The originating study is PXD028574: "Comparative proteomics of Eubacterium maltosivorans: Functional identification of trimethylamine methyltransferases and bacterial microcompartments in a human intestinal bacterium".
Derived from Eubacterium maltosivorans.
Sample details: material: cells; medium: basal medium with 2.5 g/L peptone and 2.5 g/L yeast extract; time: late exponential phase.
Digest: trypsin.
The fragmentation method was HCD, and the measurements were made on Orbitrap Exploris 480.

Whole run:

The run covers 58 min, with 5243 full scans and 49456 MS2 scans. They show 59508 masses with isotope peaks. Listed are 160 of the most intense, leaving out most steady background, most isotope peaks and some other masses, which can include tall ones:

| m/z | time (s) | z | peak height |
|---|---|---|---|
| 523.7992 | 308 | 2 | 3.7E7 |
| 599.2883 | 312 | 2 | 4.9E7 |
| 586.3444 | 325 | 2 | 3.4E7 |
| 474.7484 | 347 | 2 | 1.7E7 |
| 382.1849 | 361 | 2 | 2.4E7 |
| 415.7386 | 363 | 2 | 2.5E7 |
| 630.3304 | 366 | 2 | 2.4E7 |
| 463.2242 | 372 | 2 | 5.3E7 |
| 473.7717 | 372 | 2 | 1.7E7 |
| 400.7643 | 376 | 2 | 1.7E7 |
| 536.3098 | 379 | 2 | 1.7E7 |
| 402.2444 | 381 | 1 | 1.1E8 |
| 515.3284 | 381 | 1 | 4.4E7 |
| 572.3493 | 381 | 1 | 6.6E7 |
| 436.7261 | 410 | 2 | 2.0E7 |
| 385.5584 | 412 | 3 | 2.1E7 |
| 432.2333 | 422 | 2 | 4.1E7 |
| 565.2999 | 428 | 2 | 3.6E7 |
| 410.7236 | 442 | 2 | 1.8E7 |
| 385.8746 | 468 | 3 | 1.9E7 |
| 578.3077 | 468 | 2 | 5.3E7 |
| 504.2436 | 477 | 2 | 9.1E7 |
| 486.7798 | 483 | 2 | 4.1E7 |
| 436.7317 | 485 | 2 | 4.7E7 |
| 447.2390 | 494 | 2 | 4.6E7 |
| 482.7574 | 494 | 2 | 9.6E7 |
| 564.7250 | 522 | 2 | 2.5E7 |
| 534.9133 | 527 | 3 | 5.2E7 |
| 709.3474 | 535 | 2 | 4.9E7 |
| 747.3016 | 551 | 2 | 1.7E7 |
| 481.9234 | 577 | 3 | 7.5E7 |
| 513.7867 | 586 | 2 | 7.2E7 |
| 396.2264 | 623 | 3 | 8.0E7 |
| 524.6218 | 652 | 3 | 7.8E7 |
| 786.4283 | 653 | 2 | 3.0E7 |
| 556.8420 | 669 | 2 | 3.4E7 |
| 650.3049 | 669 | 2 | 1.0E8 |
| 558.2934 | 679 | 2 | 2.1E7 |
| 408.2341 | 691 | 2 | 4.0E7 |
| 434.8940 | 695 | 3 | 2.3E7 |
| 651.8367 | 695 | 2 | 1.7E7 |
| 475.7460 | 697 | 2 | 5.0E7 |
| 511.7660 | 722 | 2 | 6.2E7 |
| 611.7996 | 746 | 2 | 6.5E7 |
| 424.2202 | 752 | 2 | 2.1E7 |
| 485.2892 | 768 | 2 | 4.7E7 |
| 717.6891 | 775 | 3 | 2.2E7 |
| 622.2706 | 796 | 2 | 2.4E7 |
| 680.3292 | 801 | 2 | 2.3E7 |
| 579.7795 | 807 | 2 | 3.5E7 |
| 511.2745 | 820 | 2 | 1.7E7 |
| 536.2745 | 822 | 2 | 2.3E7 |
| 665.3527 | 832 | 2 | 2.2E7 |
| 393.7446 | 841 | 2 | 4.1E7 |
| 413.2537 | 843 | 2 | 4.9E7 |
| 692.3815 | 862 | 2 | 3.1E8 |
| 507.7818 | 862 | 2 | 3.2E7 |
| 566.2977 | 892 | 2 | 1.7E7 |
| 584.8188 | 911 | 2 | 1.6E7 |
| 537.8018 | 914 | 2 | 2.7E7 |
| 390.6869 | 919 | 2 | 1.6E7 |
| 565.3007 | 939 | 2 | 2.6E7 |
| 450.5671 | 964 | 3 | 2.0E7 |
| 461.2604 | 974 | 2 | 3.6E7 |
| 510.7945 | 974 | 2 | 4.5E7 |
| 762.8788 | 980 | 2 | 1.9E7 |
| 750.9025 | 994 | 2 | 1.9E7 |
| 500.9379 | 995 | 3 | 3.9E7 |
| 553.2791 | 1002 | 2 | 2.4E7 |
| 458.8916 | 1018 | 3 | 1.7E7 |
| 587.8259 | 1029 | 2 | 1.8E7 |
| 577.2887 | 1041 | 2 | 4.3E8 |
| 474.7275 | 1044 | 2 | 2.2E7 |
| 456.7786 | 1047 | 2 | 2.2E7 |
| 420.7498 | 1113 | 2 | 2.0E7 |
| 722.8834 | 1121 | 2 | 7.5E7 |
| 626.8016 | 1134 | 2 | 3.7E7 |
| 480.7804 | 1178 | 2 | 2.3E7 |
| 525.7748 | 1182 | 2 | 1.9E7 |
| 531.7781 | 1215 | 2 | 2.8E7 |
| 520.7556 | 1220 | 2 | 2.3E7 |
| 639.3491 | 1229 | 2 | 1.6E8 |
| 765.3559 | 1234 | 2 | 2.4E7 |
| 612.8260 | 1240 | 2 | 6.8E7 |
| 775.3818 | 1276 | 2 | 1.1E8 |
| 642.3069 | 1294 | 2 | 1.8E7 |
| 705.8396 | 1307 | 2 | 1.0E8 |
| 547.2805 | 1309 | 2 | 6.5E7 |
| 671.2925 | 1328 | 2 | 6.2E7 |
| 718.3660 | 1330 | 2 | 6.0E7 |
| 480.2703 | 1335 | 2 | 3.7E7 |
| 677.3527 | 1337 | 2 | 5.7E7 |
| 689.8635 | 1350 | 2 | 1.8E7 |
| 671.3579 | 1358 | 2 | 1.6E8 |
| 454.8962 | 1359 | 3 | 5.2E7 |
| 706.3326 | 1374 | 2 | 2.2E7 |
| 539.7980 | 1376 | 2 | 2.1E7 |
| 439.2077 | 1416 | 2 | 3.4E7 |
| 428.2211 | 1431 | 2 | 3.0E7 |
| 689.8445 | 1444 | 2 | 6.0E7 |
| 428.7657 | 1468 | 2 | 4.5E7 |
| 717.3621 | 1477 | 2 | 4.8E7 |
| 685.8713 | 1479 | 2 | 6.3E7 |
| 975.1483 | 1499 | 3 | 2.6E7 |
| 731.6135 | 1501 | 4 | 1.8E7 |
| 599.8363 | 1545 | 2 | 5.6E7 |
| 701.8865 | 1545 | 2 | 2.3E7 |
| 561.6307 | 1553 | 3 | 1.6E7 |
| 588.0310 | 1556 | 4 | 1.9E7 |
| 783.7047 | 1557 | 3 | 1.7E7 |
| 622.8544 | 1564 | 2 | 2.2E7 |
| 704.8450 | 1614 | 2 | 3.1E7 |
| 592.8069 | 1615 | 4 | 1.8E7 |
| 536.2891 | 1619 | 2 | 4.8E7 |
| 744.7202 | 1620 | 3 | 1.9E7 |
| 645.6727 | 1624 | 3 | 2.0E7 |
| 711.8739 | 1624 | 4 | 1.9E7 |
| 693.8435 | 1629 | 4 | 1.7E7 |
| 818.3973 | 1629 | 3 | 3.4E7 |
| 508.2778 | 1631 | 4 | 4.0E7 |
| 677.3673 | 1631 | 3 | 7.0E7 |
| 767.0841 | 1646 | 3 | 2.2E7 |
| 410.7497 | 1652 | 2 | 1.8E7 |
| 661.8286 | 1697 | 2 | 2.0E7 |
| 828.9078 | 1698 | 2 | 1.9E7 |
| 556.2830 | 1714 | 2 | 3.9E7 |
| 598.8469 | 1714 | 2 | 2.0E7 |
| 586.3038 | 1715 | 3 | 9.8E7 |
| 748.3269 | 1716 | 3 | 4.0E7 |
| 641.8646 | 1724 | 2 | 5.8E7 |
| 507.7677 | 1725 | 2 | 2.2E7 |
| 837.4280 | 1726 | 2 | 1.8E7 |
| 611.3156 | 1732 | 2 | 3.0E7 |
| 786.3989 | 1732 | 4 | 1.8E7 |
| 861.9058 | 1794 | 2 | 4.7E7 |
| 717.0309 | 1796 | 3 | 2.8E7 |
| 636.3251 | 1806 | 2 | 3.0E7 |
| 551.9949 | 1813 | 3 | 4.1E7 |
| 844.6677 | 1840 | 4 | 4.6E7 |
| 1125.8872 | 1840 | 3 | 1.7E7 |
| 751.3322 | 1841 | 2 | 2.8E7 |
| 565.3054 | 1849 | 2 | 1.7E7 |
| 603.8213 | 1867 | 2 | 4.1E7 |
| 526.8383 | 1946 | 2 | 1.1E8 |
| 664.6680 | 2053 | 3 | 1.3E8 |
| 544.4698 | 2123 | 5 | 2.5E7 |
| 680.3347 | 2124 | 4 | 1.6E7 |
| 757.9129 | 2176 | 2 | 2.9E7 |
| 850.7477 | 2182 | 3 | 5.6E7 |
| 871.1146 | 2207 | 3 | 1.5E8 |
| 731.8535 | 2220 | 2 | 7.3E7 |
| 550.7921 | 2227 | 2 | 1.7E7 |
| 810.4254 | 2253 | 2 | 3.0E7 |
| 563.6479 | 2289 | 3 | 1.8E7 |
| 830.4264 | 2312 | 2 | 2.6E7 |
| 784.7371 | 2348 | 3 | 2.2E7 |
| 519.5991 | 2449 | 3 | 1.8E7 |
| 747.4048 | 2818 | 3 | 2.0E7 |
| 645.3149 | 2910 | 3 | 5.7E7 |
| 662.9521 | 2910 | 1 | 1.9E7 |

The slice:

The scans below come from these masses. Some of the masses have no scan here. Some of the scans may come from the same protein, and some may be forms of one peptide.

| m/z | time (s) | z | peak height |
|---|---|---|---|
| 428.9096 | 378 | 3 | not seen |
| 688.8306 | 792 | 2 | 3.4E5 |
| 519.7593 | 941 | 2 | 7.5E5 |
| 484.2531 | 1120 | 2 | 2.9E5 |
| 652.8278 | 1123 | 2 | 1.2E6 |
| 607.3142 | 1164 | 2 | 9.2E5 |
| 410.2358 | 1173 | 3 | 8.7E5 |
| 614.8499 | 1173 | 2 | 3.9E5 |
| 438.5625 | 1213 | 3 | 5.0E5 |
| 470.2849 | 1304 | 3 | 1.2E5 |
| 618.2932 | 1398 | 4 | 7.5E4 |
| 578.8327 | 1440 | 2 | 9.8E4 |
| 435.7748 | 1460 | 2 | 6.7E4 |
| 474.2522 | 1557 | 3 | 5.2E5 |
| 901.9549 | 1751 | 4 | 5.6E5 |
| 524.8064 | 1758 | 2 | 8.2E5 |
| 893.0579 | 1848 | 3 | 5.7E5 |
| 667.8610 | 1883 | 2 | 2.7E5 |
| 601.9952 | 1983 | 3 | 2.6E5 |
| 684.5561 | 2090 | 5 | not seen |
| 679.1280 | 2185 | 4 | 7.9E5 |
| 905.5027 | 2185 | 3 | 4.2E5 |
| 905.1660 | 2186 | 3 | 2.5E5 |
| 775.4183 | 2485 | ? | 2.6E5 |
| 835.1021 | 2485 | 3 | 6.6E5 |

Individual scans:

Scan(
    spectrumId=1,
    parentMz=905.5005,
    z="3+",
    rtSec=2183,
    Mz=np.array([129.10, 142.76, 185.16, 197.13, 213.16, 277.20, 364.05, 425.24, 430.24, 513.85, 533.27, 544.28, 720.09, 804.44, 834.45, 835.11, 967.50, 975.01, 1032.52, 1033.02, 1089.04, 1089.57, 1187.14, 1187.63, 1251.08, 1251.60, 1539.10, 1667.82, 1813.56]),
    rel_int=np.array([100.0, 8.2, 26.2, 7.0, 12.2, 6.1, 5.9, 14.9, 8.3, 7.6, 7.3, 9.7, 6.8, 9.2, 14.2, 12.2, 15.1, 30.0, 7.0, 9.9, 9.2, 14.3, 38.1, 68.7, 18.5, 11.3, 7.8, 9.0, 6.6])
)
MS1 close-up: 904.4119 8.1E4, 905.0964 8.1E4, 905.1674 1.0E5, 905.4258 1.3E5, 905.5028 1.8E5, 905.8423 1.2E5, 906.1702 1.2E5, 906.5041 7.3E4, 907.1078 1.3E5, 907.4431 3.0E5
Fragment matches:
mz,ion
430.24,y4
544.28,y5 +N
804.44,y7 +FI
967.50,y8 +Y
1667.82,y14
975.01,y17^2 +PAL
1032.52,y18^2 +D
1089.04,y19^2 +I
1187.14,y21^2 +PV
834.45,y22^3 +K
213.16,b2 +VI
185.16,a2
425.24,internal PVID
1033.02,y18^2 13C
Top hit: VIKPVIDPALLDENTKYFINPTGR selected as M+1, probability 0.90
Protein: S-adenosylmethionine synthase (metK, A0A4P9C8X6)

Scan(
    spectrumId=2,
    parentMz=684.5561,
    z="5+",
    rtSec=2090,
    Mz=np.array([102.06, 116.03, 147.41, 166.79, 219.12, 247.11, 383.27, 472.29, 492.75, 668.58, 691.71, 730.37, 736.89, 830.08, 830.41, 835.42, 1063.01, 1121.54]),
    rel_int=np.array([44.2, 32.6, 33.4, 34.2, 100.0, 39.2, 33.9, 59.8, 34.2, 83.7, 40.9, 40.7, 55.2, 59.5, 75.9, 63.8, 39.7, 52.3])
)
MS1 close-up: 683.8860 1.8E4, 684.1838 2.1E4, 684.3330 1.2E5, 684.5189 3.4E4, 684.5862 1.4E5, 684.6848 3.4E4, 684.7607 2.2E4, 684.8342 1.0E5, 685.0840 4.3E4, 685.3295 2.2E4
Fragment matches: no ion series assigned
Top hit: unassigned

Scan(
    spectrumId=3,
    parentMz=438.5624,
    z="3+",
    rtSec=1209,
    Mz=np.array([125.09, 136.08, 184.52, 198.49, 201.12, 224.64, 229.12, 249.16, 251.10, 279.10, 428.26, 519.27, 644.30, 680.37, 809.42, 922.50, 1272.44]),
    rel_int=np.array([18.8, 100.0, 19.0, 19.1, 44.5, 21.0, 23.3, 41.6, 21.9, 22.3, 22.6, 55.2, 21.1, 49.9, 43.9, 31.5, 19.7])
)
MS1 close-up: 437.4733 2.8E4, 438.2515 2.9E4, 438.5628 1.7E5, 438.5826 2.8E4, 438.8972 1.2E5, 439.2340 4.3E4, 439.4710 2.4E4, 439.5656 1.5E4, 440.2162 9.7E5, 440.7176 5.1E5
Fragment matches:
mz,ion
680.37,y5
809.42,y6 +E
922.50,y7 +L
519.27,y8^2 +D
249.16,a2
201.12,internal DL-28
229.12,internal DL
251.10,internal YD-28
279.10,internal YD
136.08,Y immonium
Top hit: IYDLETERFK, probability 0.90
Protein: Cyclase family protein (CPZ25_002760, A0A4P9C4N6)

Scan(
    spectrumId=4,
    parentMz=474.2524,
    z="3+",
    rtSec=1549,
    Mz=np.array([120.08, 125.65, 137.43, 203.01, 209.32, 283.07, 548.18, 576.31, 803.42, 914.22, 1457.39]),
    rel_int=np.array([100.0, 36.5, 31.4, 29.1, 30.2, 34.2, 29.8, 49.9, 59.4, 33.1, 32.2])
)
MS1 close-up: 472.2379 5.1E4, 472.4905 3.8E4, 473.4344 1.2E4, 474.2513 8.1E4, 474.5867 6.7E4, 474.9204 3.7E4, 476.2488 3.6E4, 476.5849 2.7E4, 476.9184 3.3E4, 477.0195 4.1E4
Fragment matches:
mz,ion
576.31,y5
803.42,y7 +NL
120.08,F immonium
Top hit: FEDLLNLDSARK, probability 0.60
Protein: Adenylosuccinate synthetase (purA, A0A4P9C7V0), if the peptide is right

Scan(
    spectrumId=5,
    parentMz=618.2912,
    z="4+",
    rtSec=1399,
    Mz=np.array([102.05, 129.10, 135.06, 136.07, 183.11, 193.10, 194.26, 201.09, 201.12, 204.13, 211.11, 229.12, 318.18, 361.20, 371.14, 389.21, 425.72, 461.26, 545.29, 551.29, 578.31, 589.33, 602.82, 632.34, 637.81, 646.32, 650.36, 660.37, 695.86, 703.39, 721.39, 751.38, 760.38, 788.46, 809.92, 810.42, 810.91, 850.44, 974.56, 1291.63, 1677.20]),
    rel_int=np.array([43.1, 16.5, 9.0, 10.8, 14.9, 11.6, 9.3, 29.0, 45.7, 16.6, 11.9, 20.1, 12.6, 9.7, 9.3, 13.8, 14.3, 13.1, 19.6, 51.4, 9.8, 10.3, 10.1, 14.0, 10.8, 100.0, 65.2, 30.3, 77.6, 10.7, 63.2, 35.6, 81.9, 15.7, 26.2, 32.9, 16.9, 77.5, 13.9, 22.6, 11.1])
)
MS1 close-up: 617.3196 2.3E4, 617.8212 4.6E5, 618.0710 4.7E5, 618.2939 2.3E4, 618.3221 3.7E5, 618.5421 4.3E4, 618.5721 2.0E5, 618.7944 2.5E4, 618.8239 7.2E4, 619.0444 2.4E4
Fragment matches: no ion series assigned
Top hit: not identified
Part of the spectrum fits: VHTGVGVAEVEVSDDSVKASLANGK, charge 4, m/z 617.82; its peaks: y2 204.13, y3 318.18, y4 389.21, b6 551.29, b7 650.36, y7 660.37, y8 788.46, b9 850.44

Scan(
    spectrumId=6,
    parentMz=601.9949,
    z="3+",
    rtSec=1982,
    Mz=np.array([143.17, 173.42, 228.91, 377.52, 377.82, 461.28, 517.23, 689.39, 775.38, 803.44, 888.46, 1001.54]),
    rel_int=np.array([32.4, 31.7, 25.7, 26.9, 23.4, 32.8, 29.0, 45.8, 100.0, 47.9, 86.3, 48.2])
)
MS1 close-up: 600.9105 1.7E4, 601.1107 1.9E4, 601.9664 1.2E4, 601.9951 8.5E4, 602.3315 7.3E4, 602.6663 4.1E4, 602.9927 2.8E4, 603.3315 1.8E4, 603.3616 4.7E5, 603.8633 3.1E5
Fragment matches:
mz,ion
461.28,y4
689.39,y6 +LD
803.44,y7 +N
775.38,b6
888.46,b7 +L
1001.54,b8 +L
Top hit: NLRFEDLLNLDSARK, probability 0.90
Protein: Adenylosuccinate synthetase (purA, A0A4P9C7V0)

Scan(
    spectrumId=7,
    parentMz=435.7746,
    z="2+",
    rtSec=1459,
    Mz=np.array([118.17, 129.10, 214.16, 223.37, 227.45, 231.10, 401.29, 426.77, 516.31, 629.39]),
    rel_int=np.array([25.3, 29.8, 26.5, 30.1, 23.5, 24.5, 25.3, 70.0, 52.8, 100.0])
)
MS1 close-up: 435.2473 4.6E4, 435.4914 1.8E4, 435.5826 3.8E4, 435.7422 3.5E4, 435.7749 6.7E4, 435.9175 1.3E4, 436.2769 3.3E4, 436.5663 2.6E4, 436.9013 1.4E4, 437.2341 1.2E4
Fragment matches:
mz,ion
401.29,y3 +IIR
516.31,y4 +D
629.39,y5 +I
214.16,a2
426.77,prec-18^2
Top hit: QIIDIIR, probability 0.98
Protein: Ion-translocating oxidoreductase complex subunit C (rnfC, A0A4P9C7T1)

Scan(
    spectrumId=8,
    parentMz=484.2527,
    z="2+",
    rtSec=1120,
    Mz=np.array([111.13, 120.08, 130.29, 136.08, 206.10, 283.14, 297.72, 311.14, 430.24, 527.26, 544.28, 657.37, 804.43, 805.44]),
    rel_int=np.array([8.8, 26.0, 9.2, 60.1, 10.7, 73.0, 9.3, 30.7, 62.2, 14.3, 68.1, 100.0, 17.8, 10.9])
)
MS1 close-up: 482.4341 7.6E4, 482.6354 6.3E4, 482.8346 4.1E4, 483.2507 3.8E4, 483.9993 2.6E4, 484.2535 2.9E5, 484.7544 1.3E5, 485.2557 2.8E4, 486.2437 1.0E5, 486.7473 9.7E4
Fragment matches:
mz,ion
430.24,y4
544.28,y5 +N
657.37,y6 +I
804.43,y7 +F
311.14,b2 +YF
527.26,y5-17
283.14,a2
120.08,F immonium
136.08,Y immonium
Top hit: YFINPTGR, probability 0.99
Protein: S-adenosylmethionine synthase (metK, A0A4P9C8X6)

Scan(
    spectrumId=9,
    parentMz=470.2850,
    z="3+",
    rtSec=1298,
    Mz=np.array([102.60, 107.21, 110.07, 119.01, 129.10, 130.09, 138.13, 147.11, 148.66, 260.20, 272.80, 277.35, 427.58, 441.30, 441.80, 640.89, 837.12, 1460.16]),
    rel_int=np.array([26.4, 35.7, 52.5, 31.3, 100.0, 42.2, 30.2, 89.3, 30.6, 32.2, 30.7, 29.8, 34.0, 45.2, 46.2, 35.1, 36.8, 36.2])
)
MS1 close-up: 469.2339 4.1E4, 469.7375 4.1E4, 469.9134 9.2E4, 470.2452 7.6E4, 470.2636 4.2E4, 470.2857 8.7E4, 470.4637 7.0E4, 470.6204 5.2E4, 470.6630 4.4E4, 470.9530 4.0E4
Fragment matches:
mz,ion
147.11,y1 +K
260.20,y2 +I
441.30,y8^2
640.89,y11^2 +HFD
129.10,y1-18
130.09,y1-17
110.07,H immonium
441.80,y8^2 13C
Top hit: KHFDLRPAAIIK, probability 0.90
Protein: S-adenosylmethionine synthase (metK, A0A4P9C8X6)

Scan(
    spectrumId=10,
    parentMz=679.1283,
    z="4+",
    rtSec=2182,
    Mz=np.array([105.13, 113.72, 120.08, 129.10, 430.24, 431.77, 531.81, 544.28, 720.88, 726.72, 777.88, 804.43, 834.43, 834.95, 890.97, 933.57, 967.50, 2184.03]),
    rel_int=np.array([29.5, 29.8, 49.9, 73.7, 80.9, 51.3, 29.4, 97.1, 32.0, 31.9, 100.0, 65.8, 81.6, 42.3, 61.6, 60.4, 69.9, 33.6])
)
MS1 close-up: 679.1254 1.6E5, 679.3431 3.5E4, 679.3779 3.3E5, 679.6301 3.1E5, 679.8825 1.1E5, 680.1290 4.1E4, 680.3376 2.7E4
Against scan 8, this peptide measures about 1745.99 Da heavier. The peaks in common include that scan's y4, y5 and y7.
Fragment matches:
mz,ion
430.24,y4
544.28,y5 +N
804.43,y7 +FI
967.50,y8 +Y
777.88,y13^2
834.43,y14^2 +L
890.97,y15^2 +L
431.77,b8^2
933.57,b9 +A
120.08,F immonium
Top hit: VIKPVIDPALLDENTKYFINPTGR, probability 0.90
Protein: S-adenosylmethionine synthase (metK, A0A4P9C8X6)

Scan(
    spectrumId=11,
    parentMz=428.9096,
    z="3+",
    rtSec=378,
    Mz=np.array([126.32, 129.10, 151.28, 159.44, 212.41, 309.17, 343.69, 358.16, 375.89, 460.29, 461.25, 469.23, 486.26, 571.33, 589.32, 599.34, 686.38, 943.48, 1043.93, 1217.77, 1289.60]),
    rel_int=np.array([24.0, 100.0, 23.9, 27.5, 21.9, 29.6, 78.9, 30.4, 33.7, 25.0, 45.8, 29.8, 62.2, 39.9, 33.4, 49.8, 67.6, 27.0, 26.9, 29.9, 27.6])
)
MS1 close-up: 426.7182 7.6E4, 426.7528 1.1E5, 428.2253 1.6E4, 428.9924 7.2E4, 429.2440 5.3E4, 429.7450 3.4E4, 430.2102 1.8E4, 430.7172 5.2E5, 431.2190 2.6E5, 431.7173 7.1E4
Fragment matches:
mz,ion
460.29,y4
686.38,y6 +PE
343.69,y6^2
486.26,b4
599.34,b5 +L
129.10,y1-18
469.23,b4-17
358.16,internal IED
Top hit: KIEDLPENAKK, probability 0.90
Protein: Adenylosuccinate synthetase (purA, A0A4P9C7V0)

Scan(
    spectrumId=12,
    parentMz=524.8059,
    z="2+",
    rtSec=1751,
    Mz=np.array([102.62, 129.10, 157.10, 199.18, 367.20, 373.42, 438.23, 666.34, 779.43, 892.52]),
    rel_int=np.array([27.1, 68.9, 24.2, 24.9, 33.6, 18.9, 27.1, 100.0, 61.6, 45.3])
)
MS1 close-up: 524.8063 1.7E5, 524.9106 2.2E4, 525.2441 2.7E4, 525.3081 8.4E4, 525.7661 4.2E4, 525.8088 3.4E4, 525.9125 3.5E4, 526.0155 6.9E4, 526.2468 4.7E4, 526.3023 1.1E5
Fragment matches:
mz,ion
367.20,y3 +GYK
438.23,y4 +A
666.34,y6 +DI
779.43,y7 +L
892.52,y8 +L
157.10,b2 +GV
129.10,a2
Top hit: GVLLDIAGYK, probability 0.99
Protein: Cyclase family protein (CPZ25_002760, A0A4P9C4N6)

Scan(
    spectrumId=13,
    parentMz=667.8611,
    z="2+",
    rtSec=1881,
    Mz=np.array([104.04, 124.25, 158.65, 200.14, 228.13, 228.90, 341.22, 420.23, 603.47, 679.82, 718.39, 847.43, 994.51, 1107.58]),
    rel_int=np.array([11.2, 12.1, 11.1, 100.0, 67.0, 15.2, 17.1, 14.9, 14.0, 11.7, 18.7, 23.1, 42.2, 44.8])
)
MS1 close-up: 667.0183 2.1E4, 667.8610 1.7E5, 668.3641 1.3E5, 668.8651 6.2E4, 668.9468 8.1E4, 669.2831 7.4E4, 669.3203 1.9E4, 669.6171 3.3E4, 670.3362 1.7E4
Fragment matches:
mz,ion
420.23,y4
718.39,y7 +GQL
847.43,y8 +E
994.51,y9 +F
1107.58,y10 +L
228.13,b2 +NI
341.22,b3 +L
200.14,a2
Top hit: NILFEGQLAAMK, probability 0.90
Protein: Adenylosuccinate synthetase (purA, A0A4P9C7V0)

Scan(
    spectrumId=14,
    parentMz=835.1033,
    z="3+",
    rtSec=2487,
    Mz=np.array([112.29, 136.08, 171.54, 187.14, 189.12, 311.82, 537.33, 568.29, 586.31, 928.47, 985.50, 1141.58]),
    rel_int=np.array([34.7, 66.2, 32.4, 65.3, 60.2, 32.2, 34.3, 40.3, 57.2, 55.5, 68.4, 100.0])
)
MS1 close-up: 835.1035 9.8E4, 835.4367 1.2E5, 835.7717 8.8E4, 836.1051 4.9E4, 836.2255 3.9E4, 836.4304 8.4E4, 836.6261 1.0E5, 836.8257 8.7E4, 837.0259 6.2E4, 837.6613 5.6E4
Fragment matches:
mz,ion
189.12,y2 +AV
928.47,y8
985.50,y9 +G
1141.58,y11 +GV
586.31,b5
568.29,b5-18
187.14,a2
136.08,Y immonium
Top hit: TIEELVGTTVGYVGVGPDREELAV, probability 0.60
Protein: Adenylosuccinate synthetase (purA, A0A4P9C7V0), if the peptide is right

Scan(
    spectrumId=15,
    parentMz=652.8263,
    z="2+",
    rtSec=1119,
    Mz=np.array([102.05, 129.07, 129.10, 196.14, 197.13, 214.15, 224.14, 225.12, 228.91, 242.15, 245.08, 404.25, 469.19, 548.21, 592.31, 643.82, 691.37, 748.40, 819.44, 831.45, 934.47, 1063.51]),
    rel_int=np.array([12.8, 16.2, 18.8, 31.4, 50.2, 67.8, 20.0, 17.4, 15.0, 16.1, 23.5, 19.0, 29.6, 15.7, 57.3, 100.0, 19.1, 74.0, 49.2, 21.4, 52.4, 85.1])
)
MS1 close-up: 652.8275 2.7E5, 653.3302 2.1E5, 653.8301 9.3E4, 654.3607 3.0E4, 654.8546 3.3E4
Fragment matches:
mz,ion
404.25,y4
592.31,y6 +GM
691.37,y7 +V
748.40,y8 +G
819.44,y9 +A
934.47,y10 +D
1063.51,y11 +E
242.15,b2 +QI
129.10,y1-18
224.14,b2-18
225.12,b2-17
469.19,b4-17
214.15,a2
643.82,prec-18^2
129.07,internal AG
245.08,internal ED
102.05,E immonium
Top hit: QIEDAGVGMSGLK, probability 0.99
Protein: Adenylosuccinate synthetase (purA, A0A4P9C7V0)

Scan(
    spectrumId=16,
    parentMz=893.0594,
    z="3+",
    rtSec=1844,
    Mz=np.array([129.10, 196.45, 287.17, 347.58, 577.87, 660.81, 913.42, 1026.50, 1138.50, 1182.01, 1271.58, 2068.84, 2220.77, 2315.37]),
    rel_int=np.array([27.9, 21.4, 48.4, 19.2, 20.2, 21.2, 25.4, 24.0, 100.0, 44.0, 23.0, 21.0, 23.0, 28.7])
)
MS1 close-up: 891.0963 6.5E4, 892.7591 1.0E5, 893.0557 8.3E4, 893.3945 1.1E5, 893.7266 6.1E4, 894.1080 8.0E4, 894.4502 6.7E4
Fragment matches:
mz,ion
913.42,y8
1026.50,y9 +L
1271.58,y12 +GGM
1182.01,y21^2
129.10,y1-18
Top hit: GSGLSPEFNWSEDGGMLDSSKDAYK, probability 0.60
Protein: Cyclase family protein (CPZ25_002760, A0A4P9C4N6), if the peptide is right

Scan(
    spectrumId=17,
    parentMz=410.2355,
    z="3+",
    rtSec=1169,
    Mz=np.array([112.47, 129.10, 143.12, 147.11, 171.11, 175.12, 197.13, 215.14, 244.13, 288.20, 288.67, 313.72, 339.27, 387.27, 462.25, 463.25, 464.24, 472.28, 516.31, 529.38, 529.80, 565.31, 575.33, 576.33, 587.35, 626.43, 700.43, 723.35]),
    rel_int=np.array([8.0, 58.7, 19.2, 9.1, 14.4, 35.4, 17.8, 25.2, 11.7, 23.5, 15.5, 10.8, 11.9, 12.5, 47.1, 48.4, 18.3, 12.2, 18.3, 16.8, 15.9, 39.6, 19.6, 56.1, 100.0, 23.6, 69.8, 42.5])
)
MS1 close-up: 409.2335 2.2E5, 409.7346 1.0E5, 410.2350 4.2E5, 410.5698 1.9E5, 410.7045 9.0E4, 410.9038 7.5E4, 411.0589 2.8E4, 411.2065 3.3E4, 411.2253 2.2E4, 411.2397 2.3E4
Fragment matches:
mz,ion
175.12,y1 +R
387.27,y3 +LV
516.31,y4 +E
587.35,y5 +A
700.43,y6 +I
472.28,y8^2 +DK
529.80,y9^2 +D
565.31,y10^2 +A
171.11,b2 +VA
143.12,a2
244.13,internal DK
Top hit: VADDKIAELVR, probability 0.99
Protein: S-adenosylmethionine synthase (metK, A0A4P9C8X6)

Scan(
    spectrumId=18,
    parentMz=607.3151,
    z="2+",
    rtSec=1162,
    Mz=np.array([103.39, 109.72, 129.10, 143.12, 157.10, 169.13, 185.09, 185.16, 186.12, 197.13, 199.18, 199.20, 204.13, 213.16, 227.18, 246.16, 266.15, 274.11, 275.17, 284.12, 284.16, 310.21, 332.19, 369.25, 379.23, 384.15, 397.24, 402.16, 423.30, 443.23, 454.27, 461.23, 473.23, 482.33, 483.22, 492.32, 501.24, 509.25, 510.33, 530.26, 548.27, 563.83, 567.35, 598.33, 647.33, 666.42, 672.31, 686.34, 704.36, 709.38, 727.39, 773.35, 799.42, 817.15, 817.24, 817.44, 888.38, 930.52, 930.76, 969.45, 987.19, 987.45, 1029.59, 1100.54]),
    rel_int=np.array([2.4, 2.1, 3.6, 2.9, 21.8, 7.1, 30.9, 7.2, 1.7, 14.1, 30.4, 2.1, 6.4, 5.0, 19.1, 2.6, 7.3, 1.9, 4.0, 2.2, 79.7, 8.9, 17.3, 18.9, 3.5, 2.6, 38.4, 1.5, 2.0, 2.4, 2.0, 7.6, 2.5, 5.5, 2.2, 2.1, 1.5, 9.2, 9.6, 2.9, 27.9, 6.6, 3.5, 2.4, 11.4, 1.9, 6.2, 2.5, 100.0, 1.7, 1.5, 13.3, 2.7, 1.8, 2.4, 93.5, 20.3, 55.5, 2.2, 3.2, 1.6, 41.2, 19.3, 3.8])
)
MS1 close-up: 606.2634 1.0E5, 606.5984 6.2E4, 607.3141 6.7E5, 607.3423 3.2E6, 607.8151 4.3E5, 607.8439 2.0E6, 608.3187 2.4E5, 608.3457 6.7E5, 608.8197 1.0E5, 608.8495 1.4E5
Fragment matches:
mz,ion
509.25,y5
672.31,y6 +Y
773.35,y7 +T
888.38,y8 +D
987.45,y9 +V
1100.54,y10 +I
227.18,b2 +II
969.45,y9-18
199.18,a2
Top hit: IIVDTYGGYGR, probability 0.99
Protein: S-adenosylmethionine synthase (metK, A0A4P9C8X6)
Apparently also in the isolation window: SPVILGVSEGAGK, charge 2, m/z 607.34; its peaks: b2 185.09, y2 204.13, y3 275.17, b3 284.16, y4 332.19, b4 397.24, y5 461.23, b5 510.33, y6 548.27, b6 567.35, y7 647.33, y8 704.36, y9 817.44, y10 930.52, y11 1029.59

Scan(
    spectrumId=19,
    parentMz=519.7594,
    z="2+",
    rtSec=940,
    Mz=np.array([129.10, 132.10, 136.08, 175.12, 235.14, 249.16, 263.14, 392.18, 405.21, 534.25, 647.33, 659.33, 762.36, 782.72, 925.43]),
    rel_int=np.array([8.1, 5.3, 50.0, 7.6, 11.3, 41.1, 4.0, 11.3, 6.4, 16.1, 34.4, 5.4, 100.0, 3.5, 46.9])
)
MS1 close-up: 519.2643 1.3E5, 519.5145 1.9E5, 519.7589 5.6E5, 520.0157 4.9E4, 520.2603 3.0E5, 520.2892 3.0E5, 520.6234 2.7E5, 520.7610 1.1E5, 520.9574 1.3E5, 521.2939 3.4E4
Compared with scan 3, this peptide measures about 275.16 Da lighter. Moved by the same mass: that scan's y5 to 405.21 (y3 here), y6 to 534.25 (y4 here), y7 to 647.33 (y5 here).
Fragment matches:
mz,ion
175.12,y1 +R
405.21,y3 +TE
534.25,y4 +E
647.33,y5 +L
762.36,y6 +D
925.43,y7 +Y
392.18,b3 +IYD
249.16,a2
136.08,Y immonium
Top hit: IYDLETER, probability 0.99
Protein: Cyclase family protein (CPZ25_002760, A0A4P9C4N6)

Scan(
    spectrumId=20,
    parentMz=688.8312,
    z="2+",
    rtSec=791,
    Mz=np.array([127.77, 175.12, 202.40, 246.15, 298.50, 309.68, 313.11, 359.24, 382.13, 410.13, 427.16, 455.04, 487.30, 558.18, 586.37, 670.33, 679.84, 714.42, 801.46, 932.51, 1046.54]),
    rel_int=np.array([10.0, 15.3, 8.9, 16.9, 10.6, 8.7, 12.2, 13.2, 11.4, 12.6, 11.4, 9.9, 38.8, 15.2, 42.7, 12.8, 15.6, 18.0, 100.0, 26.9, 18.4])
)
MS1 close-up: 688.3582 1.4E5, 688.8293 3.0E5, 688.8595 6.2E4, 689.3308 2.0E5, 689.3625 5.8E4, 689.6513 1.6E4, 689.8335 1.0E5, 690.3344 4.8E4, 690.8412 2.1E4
Fragment matches:
mz,ion
175.12,y1 +R
246.15,y2 +A
359.24,y3 +L
487.30,y4 +Q
586.37,y5 +V
714.42,y6 +Q
801.46,y7 +S
932.51,y8 +M
1046.54,y9 +N
313.11,b3-18
427.16,b4-18
679.84,prec-18^2
Top hit: ESNNMSQVQLAR, probability 0.99
Protein: XRE family transcriptional regulator (CPZ25_002005, A0A4P9C4H0)

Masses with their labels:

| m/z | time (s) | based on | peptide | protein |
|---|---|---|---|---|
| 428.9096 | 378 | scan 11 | KIEDLPENAKK | purA |
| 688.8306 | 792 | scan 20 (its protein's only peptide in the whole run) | ESNNMSQVQLAR | XRE family transcriptional regulator (A0A4P9C4H0) (rests on one peptide) |
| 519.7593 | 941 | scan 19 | IYDLETER | Cyclase family protein (A0A4P9C4N6) |
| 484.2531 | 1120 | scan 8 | YFINPTGR | metK |
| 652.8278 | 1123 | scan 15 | QIEDAGVGMSGLK | purA |
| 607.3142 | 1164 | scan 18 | IIVDTYGGYGR | metK |
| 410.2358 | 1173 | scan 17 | VADDKIAELVR | metK |
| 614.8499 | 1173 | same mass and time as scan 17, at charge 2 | VADDKIAELVR | metK |
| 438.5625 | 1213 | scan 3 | IYDLETERFK | Cyclase family protein (A0A4P9C4N6) |
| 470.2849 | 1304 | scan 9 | KHFDLRPAAIIK | metK |
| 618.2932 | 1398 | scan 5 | not assigned | - |
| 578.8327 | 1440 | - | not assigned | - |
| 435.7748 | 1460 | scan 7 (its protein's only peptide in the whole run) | QIIDIIR | rnfC (rests on one peptide) |
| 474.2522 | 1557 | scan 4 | FEDLLNLDSARK (uncertain) | purA, if the peptide is right |
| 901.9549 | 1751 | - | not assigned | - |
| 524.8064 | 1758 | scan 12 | GVLLDIAGYK | Cyclase family protein (A0A4P9C4N6) |
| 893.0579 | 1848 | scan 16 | GSGLSPEFNWSEDGGMLDSSKDAYK (uncertain) | Cyclase family protein (A0A4P9C4N6), if the peptide is right |
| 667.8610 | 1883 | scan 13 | NILFEGQLAAMK | purA |
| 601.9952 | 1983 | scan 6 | NLRFEDLLNLDSARK | purA |
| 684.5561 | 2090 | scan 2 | not assigned | - |
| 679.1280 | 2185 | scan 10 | VIKPVIDPALLDENTKYFINPTGR | metK |
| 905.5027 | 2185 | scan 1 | VIKPVIDPALLDENTKYFINPTGR selected as M+1 | metK |
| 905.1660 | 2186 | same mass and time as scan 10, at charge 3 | VIKPVIDPALLDENTKYFINPTGR | metK |
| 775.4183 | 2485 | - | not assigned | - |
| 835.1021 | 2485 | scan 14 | TIEELVGTTVGYVGVGPDREELAV (uncertain) | purA, if the peptide is right |

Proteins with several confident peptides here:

- Scans 1, 8, 9, 10, 17 and 18: 5 peptides of S-adenosylmethionine synthase (metK, A0A4P9C8X6). These scans cover residues 217-240, 257-267 and 331-353 of its 393 residues.
- Scans 3, 12 and 19: 3 peptides of Cyclase family protein (CPZ25_002760, A0A4P9C4N6). These scans cover residues 47-56 and 169-178 of its 324 residues. Scan 16 may belong here too.
- Scans 6, 11, 13 and 15: 4 peptides of Adenylosuccinate synthetase (purA, A0A4P9C7V0). These scans cover residues 85-97, 141-155, 212-223 and 384-394 of its 421 residues. Scans 4 and 14 may belong here too.